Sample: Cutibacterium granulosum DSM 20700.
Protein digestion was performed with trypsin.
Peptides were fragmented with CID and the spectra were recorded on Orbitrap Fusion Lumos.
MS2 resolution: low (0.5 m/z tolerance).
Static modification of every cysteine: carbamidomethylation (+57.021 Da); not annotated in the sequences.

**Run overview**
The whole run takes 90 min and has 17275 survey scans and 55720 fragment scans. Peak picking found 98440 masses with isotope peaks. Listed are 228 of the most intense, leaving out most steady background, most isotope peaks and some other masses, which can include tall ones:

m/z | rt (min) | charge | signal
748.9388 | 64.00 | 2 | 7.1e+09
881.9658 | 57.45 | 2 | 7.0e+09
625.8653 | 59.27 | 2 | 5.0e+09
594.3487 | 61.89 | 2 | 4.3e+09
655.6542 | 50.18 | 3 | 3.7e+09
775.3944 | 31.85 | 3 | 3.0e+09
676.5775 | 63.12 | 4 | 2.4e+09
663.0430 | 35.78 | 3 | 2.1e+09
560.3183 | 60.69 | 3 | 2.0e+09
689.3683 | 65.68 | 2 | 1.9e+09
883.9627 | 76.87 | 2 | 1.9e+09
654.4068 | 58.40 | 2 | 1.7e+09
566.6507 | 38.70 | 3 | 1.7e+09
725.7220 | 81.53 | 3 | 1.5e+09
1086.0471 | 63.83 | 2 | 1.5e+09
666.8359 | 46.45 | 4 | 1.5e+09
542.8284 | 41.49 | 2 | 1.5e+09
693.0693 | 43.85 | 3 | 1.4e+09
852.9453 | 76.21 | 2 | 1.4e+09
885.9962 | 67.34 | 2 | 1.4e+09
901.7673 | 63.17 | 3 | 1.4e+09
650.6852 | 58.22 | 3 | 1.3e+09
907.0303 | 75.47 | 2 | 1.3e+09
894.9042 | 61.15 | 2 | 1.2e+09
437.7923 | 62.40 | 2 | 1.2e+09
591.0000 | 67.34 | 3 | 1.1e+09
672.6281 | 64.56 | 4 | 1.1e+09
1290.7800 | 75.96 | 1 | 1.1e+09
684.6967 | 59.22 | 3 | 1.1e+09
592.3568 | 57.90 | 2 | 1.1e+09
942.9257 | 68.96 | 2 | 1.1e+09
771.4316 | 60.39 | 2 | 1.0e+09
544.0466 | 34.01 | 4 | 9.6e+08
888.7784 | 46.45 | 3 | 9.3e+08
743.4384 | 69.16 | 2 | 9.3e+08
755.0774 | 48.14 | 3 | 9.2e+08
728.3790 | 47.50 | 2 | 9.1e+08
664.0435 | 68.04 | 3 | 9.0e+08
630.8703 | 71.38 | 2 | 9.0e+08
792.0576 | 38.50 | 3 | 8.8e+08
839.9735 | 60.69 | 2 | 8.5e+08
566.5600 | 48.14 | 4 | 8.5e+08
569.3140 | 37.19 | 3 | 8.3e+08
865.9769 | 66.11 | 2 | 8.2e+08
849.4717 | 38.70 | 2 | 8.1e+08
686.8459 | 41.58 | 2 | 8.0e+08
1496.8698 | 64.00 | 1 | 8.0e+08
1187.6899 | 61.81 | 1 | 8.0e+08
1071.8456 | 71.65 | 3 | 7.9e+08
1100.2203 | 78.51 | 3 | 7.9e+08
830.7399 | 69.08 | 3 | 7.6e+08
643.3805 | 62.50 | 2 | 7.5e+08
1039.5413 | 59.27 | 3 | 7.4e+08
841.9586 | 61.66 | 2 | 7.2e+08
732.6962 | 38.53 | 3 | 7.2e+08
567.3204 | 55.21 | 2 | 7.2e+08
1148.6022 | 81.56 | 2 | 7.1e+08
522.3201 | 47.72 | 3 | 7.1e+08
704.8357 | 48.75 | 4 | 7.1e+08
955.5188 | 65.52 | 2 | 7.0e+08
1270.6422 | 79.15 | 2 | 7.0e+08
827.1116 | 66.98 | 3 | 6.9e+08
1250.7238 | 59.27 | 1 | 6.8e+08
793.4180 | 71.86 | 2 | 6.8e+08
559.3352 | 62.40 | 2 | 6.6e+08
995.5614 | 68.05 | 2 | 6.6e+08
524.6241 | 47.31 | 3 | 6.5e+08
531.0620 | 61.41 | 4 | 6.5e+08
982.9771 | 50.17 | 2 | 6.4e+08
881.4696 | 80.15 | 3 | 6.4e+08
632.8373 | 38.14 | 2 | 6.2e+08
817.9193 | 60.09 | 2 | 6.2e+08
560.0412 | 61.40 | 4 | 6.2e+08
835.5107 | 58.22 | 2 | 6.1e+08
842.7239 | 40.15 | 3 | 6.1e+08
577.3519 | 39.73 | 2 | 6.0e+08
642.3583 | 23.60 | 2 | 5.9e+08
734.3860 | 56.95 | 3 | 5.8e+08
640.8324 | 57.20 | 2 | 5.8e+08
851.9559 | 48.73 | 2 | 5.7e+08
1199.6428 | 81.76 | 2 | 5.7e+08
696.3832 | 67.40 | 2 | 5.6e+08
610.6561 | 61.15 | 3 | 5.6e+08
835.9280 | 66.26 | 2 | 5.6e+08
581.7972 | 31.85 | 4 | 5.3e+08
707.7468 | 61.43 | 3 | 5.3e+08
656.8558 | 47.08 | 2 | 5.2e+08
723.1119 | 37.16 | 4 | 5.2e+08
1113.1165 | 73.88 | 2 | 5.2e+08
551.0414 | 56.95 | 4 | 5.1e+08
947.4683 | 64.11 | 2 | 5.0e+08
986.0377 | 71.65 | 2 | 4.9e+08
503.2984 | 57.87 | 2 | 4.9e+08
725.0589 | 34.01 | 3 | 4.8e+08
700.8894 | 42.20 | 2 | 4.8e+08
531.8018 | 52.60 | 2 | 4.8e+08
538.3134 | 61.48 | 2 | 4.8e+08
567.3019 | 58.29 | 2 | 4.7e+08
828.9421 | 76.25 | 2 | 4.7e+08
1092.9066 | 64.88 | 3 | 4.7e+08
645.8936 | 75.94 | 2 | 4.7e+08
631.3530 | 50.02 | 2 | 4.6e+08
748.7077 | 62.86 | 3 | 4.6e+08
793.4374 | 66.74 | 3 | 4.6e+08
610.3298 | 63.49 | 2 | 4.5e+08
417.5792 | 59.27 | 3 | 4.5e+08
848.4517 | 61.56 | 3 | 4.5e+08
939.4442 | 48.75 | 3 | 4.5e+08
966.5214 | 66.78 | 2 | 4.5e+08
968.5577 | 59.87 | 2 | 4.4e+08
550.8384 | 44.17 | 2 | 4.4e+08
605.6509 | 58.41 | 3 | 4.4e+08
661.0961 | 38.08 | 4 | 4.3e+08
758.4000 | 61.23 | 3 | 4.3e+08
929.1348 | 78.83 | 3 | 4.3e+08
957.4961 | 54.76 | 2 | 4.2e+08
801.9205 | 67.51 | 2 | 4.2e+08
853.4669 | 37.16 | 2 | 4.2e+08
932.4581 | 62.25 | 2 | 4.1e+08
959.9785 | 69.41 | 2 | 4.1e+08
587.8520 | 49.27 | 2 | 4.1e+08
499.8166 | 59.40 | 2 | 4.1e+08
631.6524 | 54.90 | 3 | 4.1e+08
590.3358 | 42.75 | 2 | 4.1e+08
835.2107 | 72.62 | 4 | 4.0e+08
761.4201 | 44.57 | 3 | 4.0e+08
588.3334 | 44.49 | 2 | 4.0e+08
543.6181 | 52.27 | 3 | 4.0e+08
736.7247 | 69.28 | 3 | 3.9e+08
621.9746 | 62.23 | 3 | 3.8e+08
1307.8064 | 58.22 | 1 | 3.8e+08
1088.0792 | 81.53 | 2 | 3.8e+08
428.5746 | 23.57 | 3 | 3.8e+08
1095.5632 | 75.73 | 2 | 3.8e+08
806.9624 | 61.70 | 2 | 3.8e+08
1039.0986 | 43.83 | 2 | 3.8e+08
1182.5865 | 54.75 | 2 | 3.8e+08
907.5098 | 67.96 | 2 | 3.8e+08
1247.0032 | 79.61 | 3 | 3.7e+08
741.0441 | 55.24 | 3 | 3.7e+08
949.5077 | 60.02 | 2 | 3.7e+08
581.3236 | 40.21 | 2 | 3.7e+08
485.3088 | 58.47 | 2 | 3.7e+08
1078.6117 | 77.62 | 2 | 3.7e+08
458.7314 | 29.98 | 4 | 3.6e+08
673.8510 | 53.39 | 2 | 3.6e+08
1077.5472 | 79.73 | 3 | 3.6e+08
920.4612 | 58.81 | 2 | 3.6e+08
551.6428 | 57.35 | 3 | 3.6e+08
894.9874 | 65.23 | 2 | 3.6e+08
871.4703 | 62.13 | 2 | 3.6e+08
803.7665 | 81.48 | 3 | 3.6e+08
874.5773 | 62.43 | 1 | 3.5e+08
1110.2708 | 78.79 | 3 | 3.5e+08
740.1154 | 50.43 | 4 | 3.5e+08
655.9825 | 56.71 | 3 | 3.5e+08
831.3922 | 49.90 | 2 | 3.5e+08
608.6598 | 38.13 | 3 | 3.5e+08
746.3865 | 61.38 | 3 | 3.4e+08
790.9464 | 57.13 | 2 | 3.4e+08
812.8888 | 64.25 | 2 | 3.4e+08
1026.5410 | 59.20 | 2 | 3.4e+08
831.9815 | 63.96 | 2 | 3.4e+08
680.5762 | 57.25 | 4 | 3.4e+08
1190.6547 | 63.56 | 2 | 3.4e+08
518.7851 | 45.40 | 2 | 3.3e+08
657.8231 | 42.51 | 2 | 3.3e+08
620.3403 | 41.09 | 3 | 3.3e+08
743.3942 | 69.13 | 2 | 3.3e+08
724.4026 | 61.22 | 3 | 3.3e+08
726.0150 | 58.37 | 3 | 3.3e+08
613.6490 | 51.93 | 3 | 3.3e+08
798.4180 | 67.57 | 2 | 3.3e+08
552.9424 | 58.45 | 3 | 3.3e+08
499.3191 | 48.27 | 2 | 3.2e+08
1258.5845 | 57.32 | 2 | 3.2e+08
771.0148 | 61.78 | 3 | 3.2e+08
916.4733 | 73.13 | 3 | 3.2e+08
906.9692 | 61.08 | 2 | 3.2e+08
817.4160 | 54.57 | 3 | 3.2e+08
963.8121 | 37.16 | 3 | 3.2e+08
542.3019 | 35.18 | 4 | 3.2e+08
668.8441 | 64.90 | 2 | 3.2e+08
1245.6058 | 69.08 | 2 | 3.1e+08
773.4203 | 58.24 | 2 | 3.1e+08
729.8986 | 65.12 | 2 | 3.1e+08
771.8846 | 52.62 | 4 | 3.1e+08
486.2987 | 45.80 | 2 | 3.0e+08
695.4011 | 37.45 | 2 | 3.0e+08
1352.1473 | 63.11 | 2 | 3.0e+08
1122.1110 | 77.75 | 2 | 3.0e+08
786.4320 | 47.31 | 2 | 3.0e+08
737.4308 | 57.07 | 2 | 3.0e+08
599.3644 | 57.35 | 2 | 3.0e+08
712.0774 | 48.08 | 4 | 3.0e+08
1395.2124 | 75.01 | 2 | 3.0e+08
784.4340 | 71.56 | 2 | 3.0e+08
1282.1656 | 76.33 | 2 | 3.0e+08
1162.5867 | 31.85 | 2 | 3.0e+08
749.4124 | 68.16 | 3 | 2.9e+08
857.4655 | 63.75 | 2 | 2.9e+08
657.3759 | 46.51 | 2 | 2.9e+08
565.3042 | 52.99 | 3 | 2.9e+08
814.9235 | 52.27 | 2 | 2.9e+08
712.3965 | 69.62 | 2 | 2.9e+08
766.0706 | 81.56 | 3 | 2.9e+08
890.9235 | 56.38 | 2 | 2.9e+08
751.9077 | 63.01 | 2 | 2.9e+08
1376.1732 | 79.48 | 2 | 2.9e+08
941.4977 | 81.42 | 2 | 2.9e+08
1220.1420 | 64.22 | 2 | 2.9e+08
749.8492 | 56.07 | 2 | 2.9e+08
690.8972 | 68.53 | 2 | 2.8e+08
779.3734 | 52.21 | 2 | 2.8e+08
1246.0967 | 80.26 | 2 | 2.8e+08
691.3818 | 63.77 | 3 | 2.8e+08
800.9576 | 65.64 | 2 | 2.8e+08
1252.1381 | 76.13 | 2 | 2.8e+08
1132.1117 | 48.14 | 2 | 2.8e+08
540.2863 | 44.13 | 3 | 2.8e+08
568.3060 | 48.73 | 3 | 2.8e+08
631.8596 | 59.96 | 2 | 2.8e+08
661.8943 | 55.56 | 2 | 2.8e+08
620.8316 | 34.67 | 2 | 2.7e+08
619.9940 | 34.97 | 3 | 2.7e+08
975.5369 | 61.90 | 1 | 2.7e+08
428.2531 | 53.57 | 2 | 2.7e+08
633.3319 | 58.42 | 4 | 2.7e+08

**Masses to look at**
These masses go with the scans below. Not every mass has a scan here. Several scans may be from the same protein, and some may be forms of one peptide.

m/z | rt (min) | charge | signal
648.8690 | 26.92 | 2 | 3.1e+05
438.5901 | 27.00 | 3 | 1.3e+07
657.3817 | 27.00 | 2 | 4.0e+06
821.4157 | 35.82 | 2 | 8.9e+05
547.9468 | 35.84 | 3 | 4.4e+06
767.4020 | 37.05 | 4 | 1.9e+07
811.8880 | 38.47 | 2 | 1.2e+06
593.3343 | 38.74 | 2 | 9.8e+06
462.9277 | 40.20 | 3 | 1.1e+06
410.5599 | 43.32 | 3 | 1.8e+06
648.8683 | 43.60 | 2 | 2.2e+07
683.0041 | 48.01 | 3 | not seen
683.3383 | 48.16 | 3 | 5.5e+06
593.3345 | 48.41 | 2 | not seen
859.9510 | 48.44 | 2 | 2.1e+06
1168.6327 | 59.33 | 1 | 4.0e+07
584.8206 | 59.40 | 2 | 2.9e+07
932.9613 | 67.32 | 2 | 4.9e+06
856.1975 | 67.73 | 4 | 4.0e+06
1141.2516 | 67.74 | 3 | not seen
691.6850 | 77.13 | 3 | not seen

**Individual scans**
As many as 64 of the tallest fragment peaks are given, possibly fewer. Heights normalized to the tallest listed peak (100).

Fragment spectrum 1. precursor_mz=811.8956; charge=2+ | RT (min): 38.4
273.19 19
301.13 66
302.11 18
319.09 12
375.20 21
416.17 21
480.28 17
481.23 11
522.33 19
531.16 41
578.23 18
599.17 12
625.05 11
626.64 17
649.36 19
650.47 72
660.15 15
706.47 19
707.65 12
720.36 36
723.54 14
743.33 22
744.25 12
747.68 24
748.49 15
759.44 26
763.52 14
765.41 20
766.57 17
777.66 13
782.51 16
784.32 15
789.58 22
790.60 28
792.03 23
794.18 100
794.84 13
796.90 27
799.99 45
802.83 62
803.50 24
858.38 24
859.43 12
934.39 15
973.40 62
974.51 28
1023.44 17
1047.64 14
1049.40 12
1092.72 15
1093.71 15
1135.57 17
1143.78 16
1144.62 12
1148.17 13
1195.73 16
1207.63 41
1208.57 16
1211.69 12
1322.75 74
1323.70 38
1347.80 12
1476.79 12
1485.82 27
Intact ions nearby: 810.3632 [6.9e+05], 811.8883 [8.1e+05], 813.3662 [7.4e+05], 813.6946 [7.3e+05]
Fragment annotation: -
Call: unidentified

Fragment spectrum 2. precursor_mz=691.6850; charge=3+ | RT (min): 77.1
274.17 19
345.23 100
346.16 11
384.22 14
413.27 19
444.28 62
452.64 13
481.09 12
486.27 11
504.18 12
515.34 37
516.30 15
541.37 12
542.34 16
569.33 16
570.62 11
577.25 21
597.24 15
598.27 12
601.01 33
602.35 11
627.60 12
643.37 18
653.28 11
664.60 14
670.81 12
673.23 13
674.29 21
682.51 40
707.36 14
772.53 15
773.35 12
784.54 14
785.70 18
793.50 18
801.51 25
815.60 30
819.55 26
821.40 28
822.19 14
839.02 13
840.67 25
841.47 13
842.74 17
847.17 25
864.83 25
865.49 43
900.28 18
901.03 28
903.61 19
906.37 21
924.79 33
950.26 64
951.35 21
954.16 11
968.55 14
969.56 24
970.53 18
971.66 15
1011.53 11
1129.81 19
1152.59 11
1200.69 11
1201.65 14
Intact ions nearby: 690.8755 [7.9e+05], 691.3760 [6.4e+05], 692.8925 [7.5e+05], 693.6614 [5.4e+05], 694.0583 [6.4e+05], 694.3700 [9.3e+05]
Fragment annotation: 274.17 [y2] | 345.23 [y3] | 444.28 [y4] | 486.27 [b5-H2O] | 504.18 [b5 or b10^2+] | 515.34 [y5] | 516.30 [y5 iso1] | 643.37 [y6] | 772.53 [y7] | 785.70 [y14^2+] | 815.60 [b15^2+] | 819.55 [b8] | 864.83 [b16^2+] | 903.61 [y8] | 950.26 [b18^2+] | 1152.59 [b11-H2O]
Call: TASMLTTLSTYMEQAVAVR (0.99)
Protein: ATP synthase subunit delta (atpH, U1GIL5)

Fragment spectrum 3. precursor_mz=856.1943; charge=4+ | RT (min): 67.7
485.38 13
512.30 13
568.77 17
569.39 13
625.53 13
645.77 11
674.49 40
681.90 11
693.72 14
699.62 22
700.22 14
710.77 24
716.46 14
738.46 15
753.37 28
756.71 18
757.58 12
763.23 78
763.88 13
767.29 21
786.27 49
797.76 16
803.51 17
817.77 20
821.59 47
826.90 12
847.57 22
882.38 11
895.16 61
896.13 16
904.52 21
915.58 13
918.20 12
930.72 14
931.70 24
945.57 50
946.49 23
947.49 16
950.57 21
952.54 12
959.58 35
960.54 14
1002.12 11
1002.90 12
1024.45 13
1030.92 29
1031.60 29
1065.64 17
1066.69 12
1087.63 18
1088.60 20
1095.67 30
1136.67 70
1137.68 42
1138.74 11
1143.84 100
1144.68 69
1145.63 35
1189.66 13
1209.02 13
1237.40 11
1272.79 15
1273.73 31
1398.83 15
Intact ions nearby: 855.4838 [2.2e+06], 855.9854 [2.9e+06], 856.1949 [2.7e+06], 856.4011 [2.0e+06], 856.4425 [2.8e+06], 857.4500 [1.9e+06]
Fragment annotation: 568.77 [b11^2+] | 738.46 [b7] | 767.29 [b15^2+] | 817.77 [b16^2+] | 821.59 [y15^2+] | 895.16 [y16^2+] | 945.57 [y17^2+] | 950.57 [b9] | 1002.12 [y18^2+] | 1030.92 [y19^2+] | 1031.60 [b20-H2O^2+] | 1065.64 [b10] | 1066.69 [b10 iso1] | 1136.67 [b11] | 1137.68 [b11 iso1] | 1143.84 [y21^2+]
Call: LGFSHPVIVDAPEGITFAVENPTHFSVQGIDK (0.90)
Protein: Large ribosomal subunit protein uL6 (rplF, U1G9S0)

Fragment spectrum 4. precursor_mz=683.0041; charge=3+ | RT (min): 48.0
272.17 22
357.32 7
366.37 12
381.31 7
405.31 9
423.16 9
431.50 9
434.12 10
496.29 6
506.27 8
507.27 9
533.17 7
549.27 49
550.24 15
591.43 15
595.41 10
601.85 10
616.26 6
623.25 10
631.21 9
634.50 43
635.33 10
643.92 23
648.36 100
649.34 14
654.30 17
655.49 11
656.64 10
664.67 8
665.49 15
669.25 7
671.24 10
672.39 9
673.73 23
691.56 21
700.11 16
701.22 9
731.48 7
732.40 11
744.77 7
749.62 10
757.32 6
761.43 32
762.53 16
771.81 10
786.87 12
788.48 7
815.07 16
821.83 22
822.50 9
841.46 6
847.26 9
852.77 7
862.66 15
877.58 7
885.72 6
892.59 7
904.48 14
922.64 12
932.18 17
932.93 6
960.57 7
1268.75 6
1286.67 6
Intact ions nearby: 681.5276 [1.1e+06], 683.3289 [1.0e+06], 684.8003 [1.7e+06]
Fragment annotation: 434.12 [y3] | 549.27 [y4] | 550.24 [y4 iso1] | 643.92 [y11^2+ or b13^2+] | 648.36 [y5] | 649.34 [y5 iso1] | 654.30 [y18^3+] | 691.56 [b14-H2O^2+] | 744.77 [y13^2+] | 761.43 [y6 or b8] | 892.59 [y16-H2O^2+]
Call: SGTTVLMATHDATIVDQMR (0.90)
Protein: Cell division ATP-binding protein FtsE (ftsE, U1F1J7)

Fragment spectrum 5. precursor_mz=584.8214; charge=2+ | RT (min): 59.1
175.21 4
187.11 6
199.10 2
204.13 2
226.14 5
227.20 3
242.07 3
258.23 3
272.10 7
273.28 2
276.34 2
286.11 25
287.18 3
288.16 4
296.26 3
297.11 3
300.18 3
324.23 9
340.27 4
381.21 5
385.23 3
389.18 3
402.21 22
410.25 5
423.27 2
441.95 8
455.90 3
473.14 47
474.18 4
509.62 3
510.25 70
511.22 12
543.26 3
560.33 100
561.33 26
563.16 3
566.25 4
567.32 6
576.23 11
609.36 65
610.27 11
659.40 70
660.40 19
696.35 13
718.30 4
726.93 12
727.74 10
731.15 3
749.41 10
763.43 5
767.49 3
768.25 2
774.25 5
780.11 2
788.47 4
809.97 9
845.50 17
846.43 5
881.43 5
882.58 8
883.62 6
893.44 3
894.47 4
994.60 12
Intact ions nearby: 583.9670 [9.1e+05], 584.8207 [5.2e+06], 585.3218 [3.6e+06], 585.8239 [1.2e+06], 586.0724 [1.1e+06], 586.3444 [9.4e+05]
Fragment annotation: 175.21 [y1] | 288.16 [y2] | 296.26 [a3] | 324.23 [b3] | 381.21 [b4] | 385.23 [y3-NH3] | 402.21 [y3] | 423.27 [y8^2+] | 473.14 [y4 or y9^2+] | 510.25 [b5] | 511.22 [b5 iso1] | 543.26 [y5-NH3] | 560.33 [y5] | 561.33 [y5 iso1] | 609.36 [b6] | 610.27 [b6 iso1] | 659.40 [y6] | 660.40 [y6 iso1] | 696.35 [b7] | 749.41 [b8-H2O] | 767.49 [b8] | 788.47 [y7] | 845.50 [y8] | 846.43 [y8 iso1] | 881.43 [b9] | 994.60 [b10]
Call: [Gln->pyro-Glu]-QLVGEVSANIR (0.99)
Protein: Large ribosomal subunit protein uL6 (rplF, U1G9S0)

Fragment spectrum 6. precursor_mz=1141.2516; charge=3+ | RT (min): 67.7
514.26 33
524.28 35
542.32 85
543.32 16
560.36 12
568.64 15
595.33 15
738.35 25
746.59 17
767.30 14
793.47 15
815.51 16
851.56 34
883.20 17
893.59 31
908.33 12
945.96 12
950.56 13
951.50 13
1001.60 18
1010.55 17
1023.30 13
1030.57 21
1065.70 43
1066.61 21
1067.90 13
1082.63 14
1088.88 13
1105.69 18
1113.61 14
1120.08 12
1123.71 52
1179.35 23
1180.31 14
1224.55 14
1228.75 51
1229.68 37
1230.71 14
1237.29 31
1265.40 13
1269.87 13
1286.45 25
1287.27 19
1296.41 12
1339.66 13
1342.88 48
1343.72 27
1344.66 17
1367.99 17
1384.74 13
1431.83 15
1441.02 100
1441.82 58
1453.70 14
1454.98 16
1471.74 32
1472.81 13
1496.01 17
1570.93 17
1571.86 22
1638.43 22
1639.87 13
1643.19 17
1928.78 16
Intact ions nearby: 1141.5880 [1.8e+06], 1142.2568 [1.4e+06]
Same neutral mass as scan 3, at another charge and at about the same time. The peaks in common include scan 3's b7, b9, b10, b15^2+ and y17^2+.
Fragment annotation: 542.32 [b5] | 560.36 [y5] | 738.35 [b7] | 746.59 [y7] | 767.30 [b15^2+] | 851.56 [b8] | 893.59 [y8] | 945.96 [y17^2+] | 950.56 [b9] | 1030.57 [y9] | 1065.70 [b10] | 1066.61 [b10 iso1] | 1088.88 [b21-H2O^2+] | 1113.61 [y10-H2O] | 1179.35 [y22^2+] | 1228.75 [y11] | 1229.68 [y11 iso1] | 1265.40 [b24^2+] | 1286.45 [y24^2+] | 1342.88 [y25^2+ or y12] | 1431.83 [b27^2+ or y27-H2O^2+] | 1441.02 [y27^2+] | 1453.70 [y13-H2O] | 1471.74 [y13] | 1472.81 [y13 iso1] | 1496.01 [b28^2+] | 1570.93 [y14] | 1571.86 [b30-H2O^2+] | 1638.43 [b31^2+]
Call: LGFSHPVIVDAPEGITFAVENPTHFSVQGIDK (0.99)
Protein: Large ribosomal subunit protein uL6 (rplF, U1G9S0)

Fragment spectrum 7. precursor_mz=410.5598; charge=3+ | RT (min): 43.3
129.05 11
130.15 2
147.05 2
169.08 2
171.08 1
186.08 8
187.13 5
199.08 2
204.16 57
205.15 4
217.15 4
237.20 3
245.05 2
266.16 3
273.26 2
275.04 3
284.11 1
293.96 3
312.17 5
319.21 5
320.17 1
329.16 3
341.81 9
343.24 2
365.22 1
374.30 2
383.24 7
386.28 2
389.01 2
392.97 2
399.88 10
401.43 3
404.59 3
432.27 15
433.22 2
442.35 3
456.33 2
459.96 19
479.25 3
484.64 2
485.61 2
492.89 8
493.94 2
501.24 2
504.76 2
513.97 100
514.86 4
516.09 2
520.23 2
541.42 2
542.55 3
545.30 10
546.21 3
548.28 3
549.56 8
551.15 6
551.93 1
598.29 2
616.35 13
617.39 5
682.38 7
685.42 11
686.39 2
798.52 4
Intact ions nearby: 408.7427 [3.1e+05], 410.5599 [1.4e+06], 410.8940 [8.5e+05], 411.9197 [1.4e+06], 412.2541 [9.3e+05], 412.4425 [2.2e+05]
Fragment annotation: 129.05 [y1-H2O] | 186.08 [y2-H2O] | 199.08 [b2] | 204.16 [y2] | 312.17 [b3] | 319.21 [y3] | 341.81 [y6^2+] | 343.24 [b6^2+] | 383.24 [a4] | 399.88 [b7^2+] | 432.27 [y4] | 433.22 [y4 iso1] | 459.96 [y8^2+] | 513.97 [b9^2+] | 542.55 [b10^2+] | 545.30 [y5] | 546.21 [y5 iso1] | 548.28 [b5] | 682.38 [y6] | 685.42 [b6] | 686.39 [b6 iso1] | 798.52 [b7]
Call: [Gln->pyro-Glu]-QSLVHHLLDGK (0.99)
Protein: ATP synthase subunit delta (atpH, U1GIL5)

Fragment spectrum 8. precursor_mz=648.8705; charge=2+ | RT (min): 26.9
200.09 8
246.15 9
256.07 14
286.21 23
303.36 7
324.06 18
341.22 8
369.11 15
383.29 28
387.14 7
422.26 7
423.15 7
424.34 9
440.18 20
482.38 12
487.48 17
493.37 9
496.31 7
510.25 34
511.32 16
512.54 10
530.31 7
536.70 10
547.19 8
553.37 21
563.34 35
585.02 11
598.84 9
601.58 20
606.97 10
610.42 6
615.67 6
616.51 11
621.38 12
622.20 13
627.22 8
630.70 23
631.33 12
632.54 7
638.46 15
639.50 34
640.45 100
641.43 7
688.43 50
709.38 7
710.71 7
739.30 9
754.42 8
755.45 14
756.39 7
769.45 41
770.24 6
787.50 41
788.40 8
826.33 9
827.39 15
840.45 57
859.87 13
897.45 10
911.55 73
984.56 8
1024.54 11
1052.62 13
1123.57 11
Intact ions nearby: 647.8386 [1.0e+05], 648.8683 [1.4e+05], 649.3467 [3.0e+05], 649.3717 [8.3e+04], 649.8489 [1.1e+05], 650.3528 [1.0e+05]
Relative to scan 5, the neutral mass is about 128.10 Da heavier. The peaks in common include that scan's b3 and b5. Shifted by that mass, divided by the ion's charge: scan 5's y1 to 303.36 (y2 here), y3 to 530.31 (y4 here), y5 to 688.43 (y6 here), y6 to 787.50 (y7 here), y8^2+ to 487.48 (y9^2+ here).
Fragment annotation: 286.21 [y2-NH3] | 303.36 [y2] | 324.06 [b3] | 487.48 [y9^2+] | 493.37 [b5-NH3] | 510.25 [b5] | 511.32 [b5 iso1] | 530.31 [y4] | 639.50 [prec-H2O^2+] | 688.43 [y6] | 787.50 [y7] | 788.40 [y7 iso1]
Call: [Gln->pyro-Glu]-QLVGEVSANIRK (0.99)
Protein: Large ribosomal subunit protein uL6 (rplF, U1G9S0)

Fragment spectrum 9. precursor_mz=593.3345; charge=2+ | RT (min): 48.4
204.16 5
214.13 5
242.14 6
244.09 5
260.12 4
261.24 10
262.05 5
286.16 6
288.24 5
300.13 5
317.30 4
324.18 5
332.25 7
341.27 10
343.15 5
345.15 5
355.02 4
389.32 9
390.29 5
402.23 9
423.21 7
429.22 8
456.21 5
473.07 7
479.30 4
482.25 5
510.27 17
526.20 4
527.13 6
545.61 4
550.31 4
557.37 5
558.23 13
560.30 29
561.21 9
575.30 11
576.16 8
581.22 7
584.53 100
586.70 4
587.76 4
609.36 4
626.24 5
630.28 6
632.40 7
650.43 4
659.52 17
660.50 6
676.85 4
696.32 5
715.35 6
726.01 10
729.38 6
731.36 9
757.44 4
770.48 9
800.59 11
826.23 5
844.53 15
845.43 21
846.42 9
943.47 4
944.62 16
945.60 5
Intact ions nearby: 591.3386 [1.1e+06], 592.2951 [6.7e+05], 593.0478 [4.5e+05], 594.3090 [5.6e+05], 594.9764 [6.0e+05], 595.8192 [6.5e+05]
Against scan 5, the neutral mass is about 17.03 Da heavier. Recurring here: that scan's y2, y3, y5, y6 and y8. Moved by the same mass: scan 5's b3 to 341.27, b5 to 527.13, b6 to 626.24.
Fragment annotation: 214.13 [a2] | 242.14 [b2] | 288.24 [y2] | 324.18 [b3-NH3] | 341.27 [b3] | 402.23 [y3] | 456.21 [y4-NH3] | 510.27 [b5-NH3] | 527.13 [b5] | 560.30 [y5] | 561.21 [y5 iso1] | 584.53 [prec-H2O^2+] | 609.36 [b6-NH3] | 626.24 [b6] | 659.52 [y6] | 660.50 [y6 iso1] | 696.32 [b7-NH3] | 770.48 [y7-H2O] | 845.43 [y8] | 846.42 [y8 iso1] | 944.62 [y9] | 945.60 [y9 iso1]
Call: QLVGEVSANIR (0.99)
Protein: Large ribosomal subunit protein uL6 (rplF, U1G9S0)

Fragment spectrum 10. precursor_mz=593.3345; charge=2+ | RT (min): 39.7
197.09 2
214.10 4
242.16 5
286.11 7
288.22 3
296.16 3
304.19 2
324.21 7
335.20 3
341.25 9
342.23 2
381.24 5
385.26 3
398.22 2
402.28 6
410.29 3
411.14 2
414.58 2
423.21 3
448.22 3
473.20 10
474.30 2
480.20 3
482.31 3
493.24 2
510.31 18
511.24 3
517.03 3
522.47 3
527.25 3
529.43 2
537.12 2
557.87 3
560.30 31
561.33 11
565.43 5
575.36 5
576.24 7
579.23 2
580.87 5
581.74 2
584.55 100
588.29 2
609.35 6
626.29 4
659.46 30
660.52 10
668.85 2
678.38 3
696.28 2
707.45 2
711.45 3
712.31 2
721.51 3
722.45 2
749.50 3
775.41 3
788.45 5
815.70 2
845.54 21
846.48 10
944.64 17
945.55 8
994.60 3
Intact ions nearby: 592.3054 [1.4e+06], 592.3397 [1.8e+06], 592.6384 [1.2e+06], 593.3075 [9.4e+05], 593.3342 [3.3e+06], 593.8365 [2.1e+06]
Same precursor as scan 9, but 9 min earlier. Recurring here: scan 9's b5, b6, y2, y3, y5, y6, y8 and y9.
Fragment annotation: 214.10 [a2] | 242.16 [b2] | 288.22 [y2] | 324.21 [b3-NH3] | 341.25 [b3] | 381.24 [b4-NH3] | 385.26 [y3-NH3] | 398.22 [b4] | 402.28 [y3] | 423.21 [y8^2+] | 473.20 [y4] | 474.30 [y4 iso1] | 510.31 [b5-NH3] | 511.24 [b5-NH3 iso1] | 527.25 [b5] | 560.30 [y5] | 561.33 [y5 iso1] | 584.55 [prec-H2O^2+] | 609.35 [b6-NH3] | 626.29 [b6] | 659.46 [y6] | 660.52 [y6 iso1] | 788.45 [y7] | 845.54 [y8] | 846.48 [y8 iso1] | 944.64 [y9] | 945.55 [y9 iso1] | 994.60 [b10-NH3]
Call: QLVGEVSANIR (0.99)
Protein: Large ribosomal subunit protein uL6 (rplF, U1G9S0)

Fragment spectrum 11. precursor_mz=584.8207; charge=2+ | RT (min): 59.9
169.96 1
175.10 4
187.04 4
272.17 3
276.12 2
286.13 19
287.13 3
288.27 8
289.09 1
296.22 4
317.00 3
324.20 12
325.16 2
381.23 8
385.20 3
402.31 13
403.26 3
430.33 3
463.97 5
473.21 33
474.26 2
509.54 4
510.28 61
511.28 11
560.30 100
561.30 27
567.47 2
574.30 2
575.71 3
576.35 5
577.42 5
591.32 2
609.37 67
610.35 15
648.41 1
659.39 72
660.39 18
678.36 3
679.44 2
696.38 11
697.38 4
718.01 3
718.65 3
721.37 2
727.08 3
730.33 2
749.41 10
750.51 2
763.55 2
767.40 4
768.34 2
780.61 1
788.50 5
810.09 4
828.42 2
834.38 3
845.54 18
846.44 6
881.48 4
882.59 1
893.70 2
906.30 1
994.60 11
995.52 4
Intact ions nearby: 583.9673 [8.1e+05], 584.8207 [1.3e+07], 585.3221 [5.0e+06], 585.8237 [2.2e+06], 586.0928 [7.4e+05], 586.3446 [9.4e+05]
Same precursor as scan 5. The peaks in common include that scan's b10, y1, y2, y3, y5, y6, y7 and y8.
Fragment annotation: 175.10 [y1] | 288.27 [y2] | 296.22 [a3] | 324.20 [b3] | 381.23 [b4] | 385.20 [y3-NH3] | 402.31 [y3] | 403.26 [y3 iso1] | 473.21 [y4] | 474.26 [y4 iso1] | 510.28 [b5] | 511.28 [b5 iso1] | 560.30 [y5] | 561.30 [y5 iso1] | 591.32 [b6-H2O] | 609.37 [b6] | 610.35 [b6 iso1] | 659.39 [y6] | 660.39 [y6 iso1] | 678.36 [b7-H2O] | 696.38 [b7] | 697.38 [b7 iso1] | 749.41 [b8-H2O] | 767.40 [b8] | 768.34 [b8 iso1] | 788.50 [y7] | 845.54 [y8] | 846.44 [y8 iso1] | 881.48 [b9] | 882.59 [b9 iso1] | 994.60 [b10] | 995.52 [b10 iso1]
Call: [Gln->pyro-Glu]-QLVGEVSANIR (0.99)
Protein: Large ribosomal subunit protein uL6 (rplF, U1G9S0)

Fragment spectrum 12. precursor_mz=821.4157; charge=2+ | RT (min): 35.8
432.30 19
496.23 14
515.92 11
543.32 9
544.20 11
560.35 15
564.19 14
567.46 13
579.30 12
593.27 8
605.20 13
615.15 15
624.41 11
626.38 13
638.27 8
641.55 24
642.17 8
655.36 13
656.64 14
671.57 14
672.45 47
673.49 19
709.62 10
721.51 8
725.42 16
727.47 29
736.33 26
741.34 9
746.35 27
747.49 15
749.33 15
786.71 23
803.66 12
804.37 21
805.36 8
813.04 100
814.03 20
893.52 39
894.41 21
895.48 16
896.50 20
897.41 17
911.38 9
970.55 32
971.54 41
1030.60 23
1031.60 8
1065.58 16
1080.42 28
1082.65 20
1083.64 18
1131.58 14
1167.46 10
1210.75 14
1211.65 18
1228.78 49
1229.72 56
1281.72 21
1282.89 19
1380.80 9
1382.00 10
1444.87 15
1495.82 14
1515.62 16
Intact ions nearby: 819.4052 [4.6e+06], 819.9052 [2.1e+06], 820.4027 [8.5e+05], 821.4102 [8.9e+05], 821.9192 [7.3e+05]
Compared with scan 6, the neutral mass is about 1779.92 Da lighter. The peaks in common include scan 6's y5, y7, y8, y9 and y11.
Fragment annotation: 432.30 [y4] | 515.92 [y9^2+] | 543.32 [y5-NH3] | 560.35 [y5] | 615.15 [y11^2+] | 721.51 [a7] | 746.35 [y7] | 747.49 [y7 iso1] | 749.33 [b7] | 893.52 [y8] | 894.41 [y8 iso1] | 896.50 [b8] | 1030.60 [y9] | 1031.60 [y9 iso1] | 1065.58 [b10-NH3] | 1082.65 [b10] | 1131.58 [y10] | 1210.75 [b11 or y11-H2O] | 1211.65 [y11-NH3] | 1228.78 [y11] | 1380.80 [b13] | 1495.82 [b14]
Call: AVENPTHFSVQGIDK (0.99)
Protein: Large ribosomal subunit protein uL6 (rplF, U1G9S0)

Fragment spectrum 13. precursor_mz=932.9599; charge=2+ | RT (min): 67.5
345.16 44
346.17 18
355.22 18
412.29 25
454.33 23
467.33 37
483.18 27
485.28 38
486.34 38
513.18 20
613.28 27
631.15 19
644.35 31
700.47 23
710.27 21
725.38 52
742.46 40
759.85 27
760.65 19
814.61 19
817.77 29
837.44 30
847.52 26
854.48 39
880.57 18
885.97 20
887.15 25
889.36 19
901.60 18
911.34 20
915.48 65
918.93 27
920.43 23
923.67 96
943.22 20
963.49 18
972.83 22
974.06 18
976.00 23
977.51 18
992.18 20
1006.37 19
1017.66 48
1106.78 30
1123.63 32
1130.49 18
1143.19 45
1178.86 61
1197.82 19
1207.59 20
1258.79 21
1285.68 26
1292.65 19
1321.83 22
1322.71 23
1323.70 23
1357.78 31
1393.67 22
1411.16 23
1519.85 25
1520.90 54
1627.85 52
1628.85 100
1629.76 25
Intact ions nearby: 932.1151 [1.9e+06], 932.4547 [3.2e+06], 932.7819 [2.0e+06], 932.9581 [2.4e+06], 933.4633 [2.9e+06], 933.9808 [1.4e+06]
Fragment annotation: -
Call: unassigned

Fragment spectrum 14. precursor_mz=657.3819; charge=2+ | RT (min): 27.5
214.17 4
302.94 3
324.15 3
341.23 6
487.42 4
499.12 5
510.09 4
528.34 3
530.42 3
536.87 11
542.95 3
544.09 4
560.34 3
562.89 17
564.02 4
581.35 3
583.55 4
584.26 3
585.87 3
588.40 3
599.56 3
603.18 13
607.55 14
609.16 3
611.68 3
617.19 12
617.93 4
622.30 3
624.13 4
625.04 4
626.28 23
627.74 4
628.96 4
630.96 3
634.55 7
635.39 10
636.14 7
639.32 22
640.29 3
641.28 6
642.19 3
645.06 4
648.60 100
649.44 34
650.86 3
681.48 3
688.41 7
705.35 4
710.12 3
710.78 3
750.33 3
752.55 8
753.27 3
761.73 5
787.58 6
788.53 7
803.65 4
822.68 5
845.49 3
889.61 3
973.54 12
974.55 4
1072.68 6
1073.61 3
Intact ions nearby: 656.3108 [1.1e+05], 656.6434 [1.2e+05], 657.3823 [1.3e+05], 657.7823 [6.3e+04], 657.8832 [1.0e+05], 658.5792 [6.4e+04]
Against scan 8, this peptide measures about 17.02 Da heavier. The peaks in common include that scan's y4, y6 and y7. Shifted by that mass: scan 8's b3 to 341.23.
Fragment annotation: 214.17 [a2] | 324.15 [b3-NH3] | 341.23 [b3] | 530.42 [y4] | 536.87 [y10^2+] | 626.28 [b6] | 648.60 [prec-H2O^2+] | 688.41 [y6] | 787.58 [y7] | 973.54 [y9] | 974.55 [y9 iso1] | 1072.68 [y10] | 1073.61 [y10 iso1]
Call: QLVGEVSANIRK (0.99)
Protein: Large ribosomal subunit protein uL6 (rplF, U1G9S0)

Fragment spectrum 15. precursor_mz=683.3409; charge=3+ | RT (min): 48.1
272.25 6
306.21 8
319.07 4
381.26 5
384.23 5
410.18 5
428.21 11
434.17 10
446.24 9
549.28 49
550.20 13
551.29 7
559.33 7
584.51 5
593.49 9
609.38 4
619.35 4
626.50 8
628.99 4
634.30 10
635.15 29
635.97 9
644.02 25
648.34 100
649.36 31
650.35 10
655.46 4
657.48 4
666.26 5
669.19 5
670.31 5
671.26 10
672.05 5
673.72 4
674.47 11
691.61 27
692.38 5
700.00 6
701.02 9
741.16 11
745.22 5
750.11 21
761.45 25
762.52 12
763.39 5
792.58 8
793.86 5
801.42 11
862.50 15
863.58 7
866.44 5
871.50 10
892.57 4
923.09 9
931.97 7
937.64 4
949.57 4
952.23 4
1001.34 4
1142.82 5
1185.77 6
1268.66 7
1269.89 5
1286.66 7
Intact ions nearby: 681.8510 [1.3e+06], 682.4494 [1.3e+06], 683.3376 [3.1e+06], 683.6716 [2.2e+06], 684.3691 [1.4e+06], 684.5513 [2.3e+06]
Fragment annotation: 306.21 [y2] | 428.21 [b5-H2O] | 434.17 [y3] | 446.24 [b5] | 549.28 [y4] | 550.20 [y4 iso1] | 559.33 [b6] | 593.49 [y10^2+ or b12^2+] | 644.02 [y11^2+ or b13^2+] | 648.34 [y5] | 649.36 [y5 iso1] | 691.61 [b14-H2O^2+] | 741.16 [b15-H2O^2+] | 750.11 [b15^2+] | 761.45 [y6 or b8] | 792.58 [y14-H2O^2+] | 801.42 [y14^2+] | 862.50 [y7 or b9] | 871.50 [b17^2+] | 892.57 [y16-H2O^2+] | 952.23 [y17^2+]
Call: SGTTVLMATHDATIVDQMR picked at isotope +1 (0.99)
Protein: Cell division ATP-binding protein FtsE (ftsE, U1F1J7)

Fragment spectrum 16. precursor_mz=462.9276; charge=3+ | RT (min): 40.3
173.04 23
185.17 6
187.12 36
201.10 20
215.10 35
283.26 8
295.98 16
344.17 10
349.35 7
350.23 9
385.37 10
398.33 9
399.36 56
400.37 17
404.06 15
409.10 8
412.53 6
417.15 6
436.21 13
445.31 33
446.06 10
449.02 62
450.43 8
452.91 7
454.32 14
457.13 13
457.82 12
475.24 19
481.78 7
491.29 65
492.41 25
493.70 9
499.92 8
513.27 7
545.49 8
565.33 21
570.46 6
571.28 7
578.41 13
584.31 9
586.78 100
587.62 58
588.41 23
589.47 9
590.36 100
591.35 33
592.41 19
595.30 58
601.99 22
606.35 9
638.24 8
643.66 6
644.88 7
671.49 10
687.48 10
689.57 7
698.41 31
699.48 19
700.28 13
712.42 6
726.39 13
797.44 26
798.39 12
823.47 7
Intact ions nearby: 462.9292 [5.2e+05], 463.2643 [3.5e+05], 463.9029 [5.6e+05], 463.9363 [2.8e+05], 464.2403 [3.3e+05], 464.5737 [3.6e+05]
Fragment annotation: 187.12 [a2] | 215.10 [b2] | 344.17 [b3] | 399.36 [b8^2+] | 475.24 [y4] | 513.27 [y10-H2O^2+] | 586.78 [y11^2+] | 590.36 [y5] | 591.35 [y5 iso1] | 643.66 [y12^2+] | 726.39 [b7] | 797.44 [b8] | 798.39 [b8 iso1]
Call: TLELVGLADKGDR (0.50); or another sequence or form (0.50)
Protein: Cell division ATP-binding protein FtsE (ftsE, U1F1J7), if the peptide is right

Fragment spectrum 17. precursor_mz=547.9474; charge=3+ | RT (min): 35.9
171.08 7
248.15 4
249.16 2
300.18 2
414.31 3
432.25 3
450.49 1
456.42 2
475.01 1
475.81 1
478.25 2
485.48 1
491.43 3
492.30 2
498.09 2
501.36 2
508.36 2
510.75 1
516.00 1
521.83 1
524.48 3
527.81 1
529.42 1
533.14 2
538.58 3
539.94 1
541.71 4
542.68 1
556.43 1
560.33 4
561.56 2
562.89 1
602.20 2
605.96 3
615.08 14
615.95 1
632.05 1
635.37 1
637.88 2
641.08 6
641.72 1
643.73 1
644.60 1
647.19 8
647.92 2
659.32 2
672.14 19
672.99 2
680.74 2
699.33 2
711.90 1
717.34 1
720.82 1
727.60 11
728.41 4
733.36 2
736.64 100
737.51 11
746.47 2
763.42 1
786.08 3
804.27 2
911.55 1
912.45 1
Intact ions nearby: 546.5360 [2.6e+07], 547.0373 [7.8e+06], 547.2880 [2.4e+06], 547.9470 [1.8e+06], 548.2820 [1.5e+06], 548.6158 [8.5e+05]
Same neutral mass as scan 12, at another charge and at about the same time. The peaks in common include that scan's y4, y5 and y11^2+.
Fragment annotation: 171.08 [b2] | 300.18 [b3] | 432.25 [y4] | 541.71 [b10^2+] | 560.33 [y5] | 615.08 [y11^2+] | 659.32 [y6] | 672.14 [y12^2+] | 727.60 [y13-H2O^2+] | 736.64 [y13^2+] | 786.08 [y14^2+]
Call: AVENPTHFSVQGIDK (0.99)
Protein: Large ribosomal subunit protein uL6 (rplF, U1G9S0)

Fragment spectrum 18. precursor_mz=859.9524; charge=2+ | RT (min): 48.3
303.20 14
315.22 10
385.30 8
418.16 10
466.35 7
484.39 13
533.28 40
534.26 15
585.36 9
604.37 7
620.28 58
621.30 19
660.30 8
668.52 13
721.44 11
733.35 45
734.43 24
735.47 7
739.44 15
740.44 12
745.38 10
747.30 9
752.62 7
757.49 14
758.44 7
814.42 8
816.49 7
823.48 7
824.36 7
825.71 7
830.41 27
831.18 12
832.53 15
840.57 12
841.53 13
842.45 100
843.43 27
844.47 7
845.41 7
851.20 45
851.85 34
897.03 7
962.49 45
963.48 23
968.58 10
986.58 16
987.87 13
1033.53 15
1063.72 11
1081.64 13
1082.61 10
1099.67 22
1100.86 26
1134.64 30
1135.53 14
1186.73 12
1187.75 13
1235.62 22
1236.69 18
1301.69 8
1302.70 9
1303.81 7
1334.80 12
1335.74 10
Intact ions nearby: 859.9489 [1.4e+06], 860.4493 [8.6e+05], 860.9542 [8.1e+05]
Fragment annotation: 303.20 [y2] | 385.30 [b4] | 418.16 [y3] | 466.35 [b5-H2O] | 484.39 [b5] | 533.28 [y4] | 534.26 [y4 iso1] | 585.36 [b6] | 620.28 [y5] | 621.30 [y5 iso1] | 668.52 [b7-H2O] | 733.35 [y6] | 734.43 [y6 iso1] | 739.44 [b8-H2O] | 757.49 [b8] | 758.44 [b8 iso1] | 840.57 [b9-H2O] | 851.20 [prec-H2O^2+] | 851.85 [prec-NH3^2+] | 962.49 [y8] | 963.48 [y8 iso1] | 968.58 [b10-H2O] | 986.58 [b10] | 1033.53 [y9] | 1081.64 [b11-H2O] | 1099.67 [b11] | 1134.64 [y10] | 1135.53 [y10 iso1] | 1186.73 [b12] | 1235.62 [y11] | 1236.69 [y11 iso1] | 1301.69 [b13] | 1334.80 [y12] | 1335.74 [y12 iso1]
Call: TLAVVTTATQLSDDQR (0.99)
Protein: ATP synthase subunit delta (atpH, U1GIL5)

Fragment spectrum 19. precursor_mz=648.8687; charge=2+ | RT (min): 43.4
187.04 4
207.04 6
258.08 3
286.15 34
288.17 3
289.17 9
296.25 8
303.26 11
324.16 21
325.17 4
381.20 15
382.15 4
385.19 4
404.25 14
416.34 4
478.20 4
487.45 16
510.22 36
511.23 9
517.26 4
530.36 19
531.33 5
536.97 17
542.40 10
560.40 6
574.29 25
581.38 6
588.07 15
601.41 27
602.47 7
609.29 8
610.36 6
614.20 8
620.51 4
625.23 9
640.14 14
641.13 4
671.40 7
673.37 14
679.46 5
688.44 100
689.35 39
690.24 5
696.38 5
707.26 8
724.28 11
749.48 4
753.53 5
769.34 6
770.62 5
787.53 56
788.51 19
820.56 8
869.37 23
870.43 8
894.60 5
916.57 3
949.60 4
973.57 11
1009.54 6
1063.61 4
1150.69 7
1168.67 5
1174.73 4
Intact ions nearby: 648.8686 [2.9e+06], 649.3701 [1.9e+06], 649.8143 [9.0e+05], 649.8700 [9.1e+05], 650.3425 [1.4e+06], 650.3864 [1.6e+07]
Same precursor as scan 8, but 17 min later. The peaks in common include that scan's b3, b5, y2, y4, y6, y7 and y9^2+.
Fragment annotation: 207.04 [b2-H2O] | 286.15 [y2-NH3] | 296.25 [a3] | 303.26 [y2] | 324.16 [b3] | 381.20 [b4] | 382.15 [b4 iso1] | 416.34 [y3] | 487.45 [y9^2+] | 510.22 [b5] | 511.23 [b5 iso1] | 530.36 [y4] | 531.33 [y4 iso1] | 536.97 [y10^2+] | 581.38 [a6] | 601.41 [y5] | 602.47 [y5 iso1] | 609.29 [b6] | 640.14 [prec-H2O^2+] | 671.40 [y6-NH3] | 679.46 [b7-NH3] | 688.44 [y6] | 689.35 [y6 iso1] | 696.38 [b7] | 749.48 [b8-H2O] | 787.53 [y7] | 788.51 [y7 iso1] | 916.57 [y8] | 973.57 [y9] | 1150.69 [b11] | 1168.67 [y11-NH3]
Call: [Gln->pyro-Glu]-QLVGEVSANIRK (0.99)
Protein: Large ribosomal subunit protein uL6 (rplF, U1G9S0)

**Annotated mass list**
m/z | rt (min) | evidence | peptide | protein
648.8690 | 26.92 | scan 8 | [Gln->pyro-Glu]-QLVGEVSANIRK | rplF
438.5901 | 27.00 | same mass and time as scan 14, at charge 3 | QLVGEVSANIRK | rplF
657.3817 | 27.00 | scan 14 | QLVGEVSANIRK | rplF
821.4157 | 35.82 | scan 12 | AVENPTHFSVQGIDK | rplF
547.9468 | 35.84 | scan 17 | AVENPTHFSVQGIDK | rplF
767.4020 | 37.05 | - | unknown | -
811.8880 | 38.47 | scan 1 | unknown | -
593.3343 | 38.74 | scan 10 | QLVGEVSANIR | rplF
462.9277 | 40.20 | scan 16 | TLELVGLADKGDR (only a guess) | ftsE, if the peptide is right
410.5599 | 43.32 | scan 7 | [Gln->pyro-Glu]-QSLVHHLLDGK | atpH
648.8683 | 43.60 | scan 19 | [Gln->pyro-Glu]-QLVGEVSANIRK | rplF
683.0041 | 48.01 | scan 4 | SGTTVLMATHDATIVDQMR | ftsE
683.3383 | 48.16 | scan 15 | SGTTVLMATHDATIVDQMR picked at isotope +1 | ftsE
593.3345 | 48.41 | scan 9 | QLVGEVSANIR | rplF
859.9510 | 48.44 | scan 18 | TLAVVTTATQLSDDQR | atpH
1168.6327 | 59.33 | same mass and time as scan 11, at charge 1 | [Gln->pyro-Glu]-QLVGEVSANIR | rplF
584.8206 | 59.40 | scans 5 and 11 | [Gln->pyro-Glu]-QLVGEVSANIR | rplF
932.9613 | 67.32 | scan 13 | unknown | -
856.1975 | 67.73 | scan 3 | LGFSHPVIVDAPEGITFAVENPTHFSVQGIDK | rplF
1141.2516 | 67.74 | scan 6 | LGFSHPVIVDAPEGITFAVENPTHFSVQGIDK | rplF
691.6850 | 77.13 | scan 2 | TASMLTTLSTYMEQAVAVR | atpH

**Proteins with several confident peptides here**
- Scans 2, 7 and 18: 3 peptides of ATP synthase subunit delta (atpH, U1GIL5). These scans cover residues 56-66, 173-191 and 194-209 of its 263 residues.
- Scans 3, 5, 6, 8, 9, 10, 11, 12, 14, 17 and 19: 4 peptides of Large ribosomal subunit protein uL6 (rplF, U1G9S0). These scans cover residues 109-152 of its 180 residues.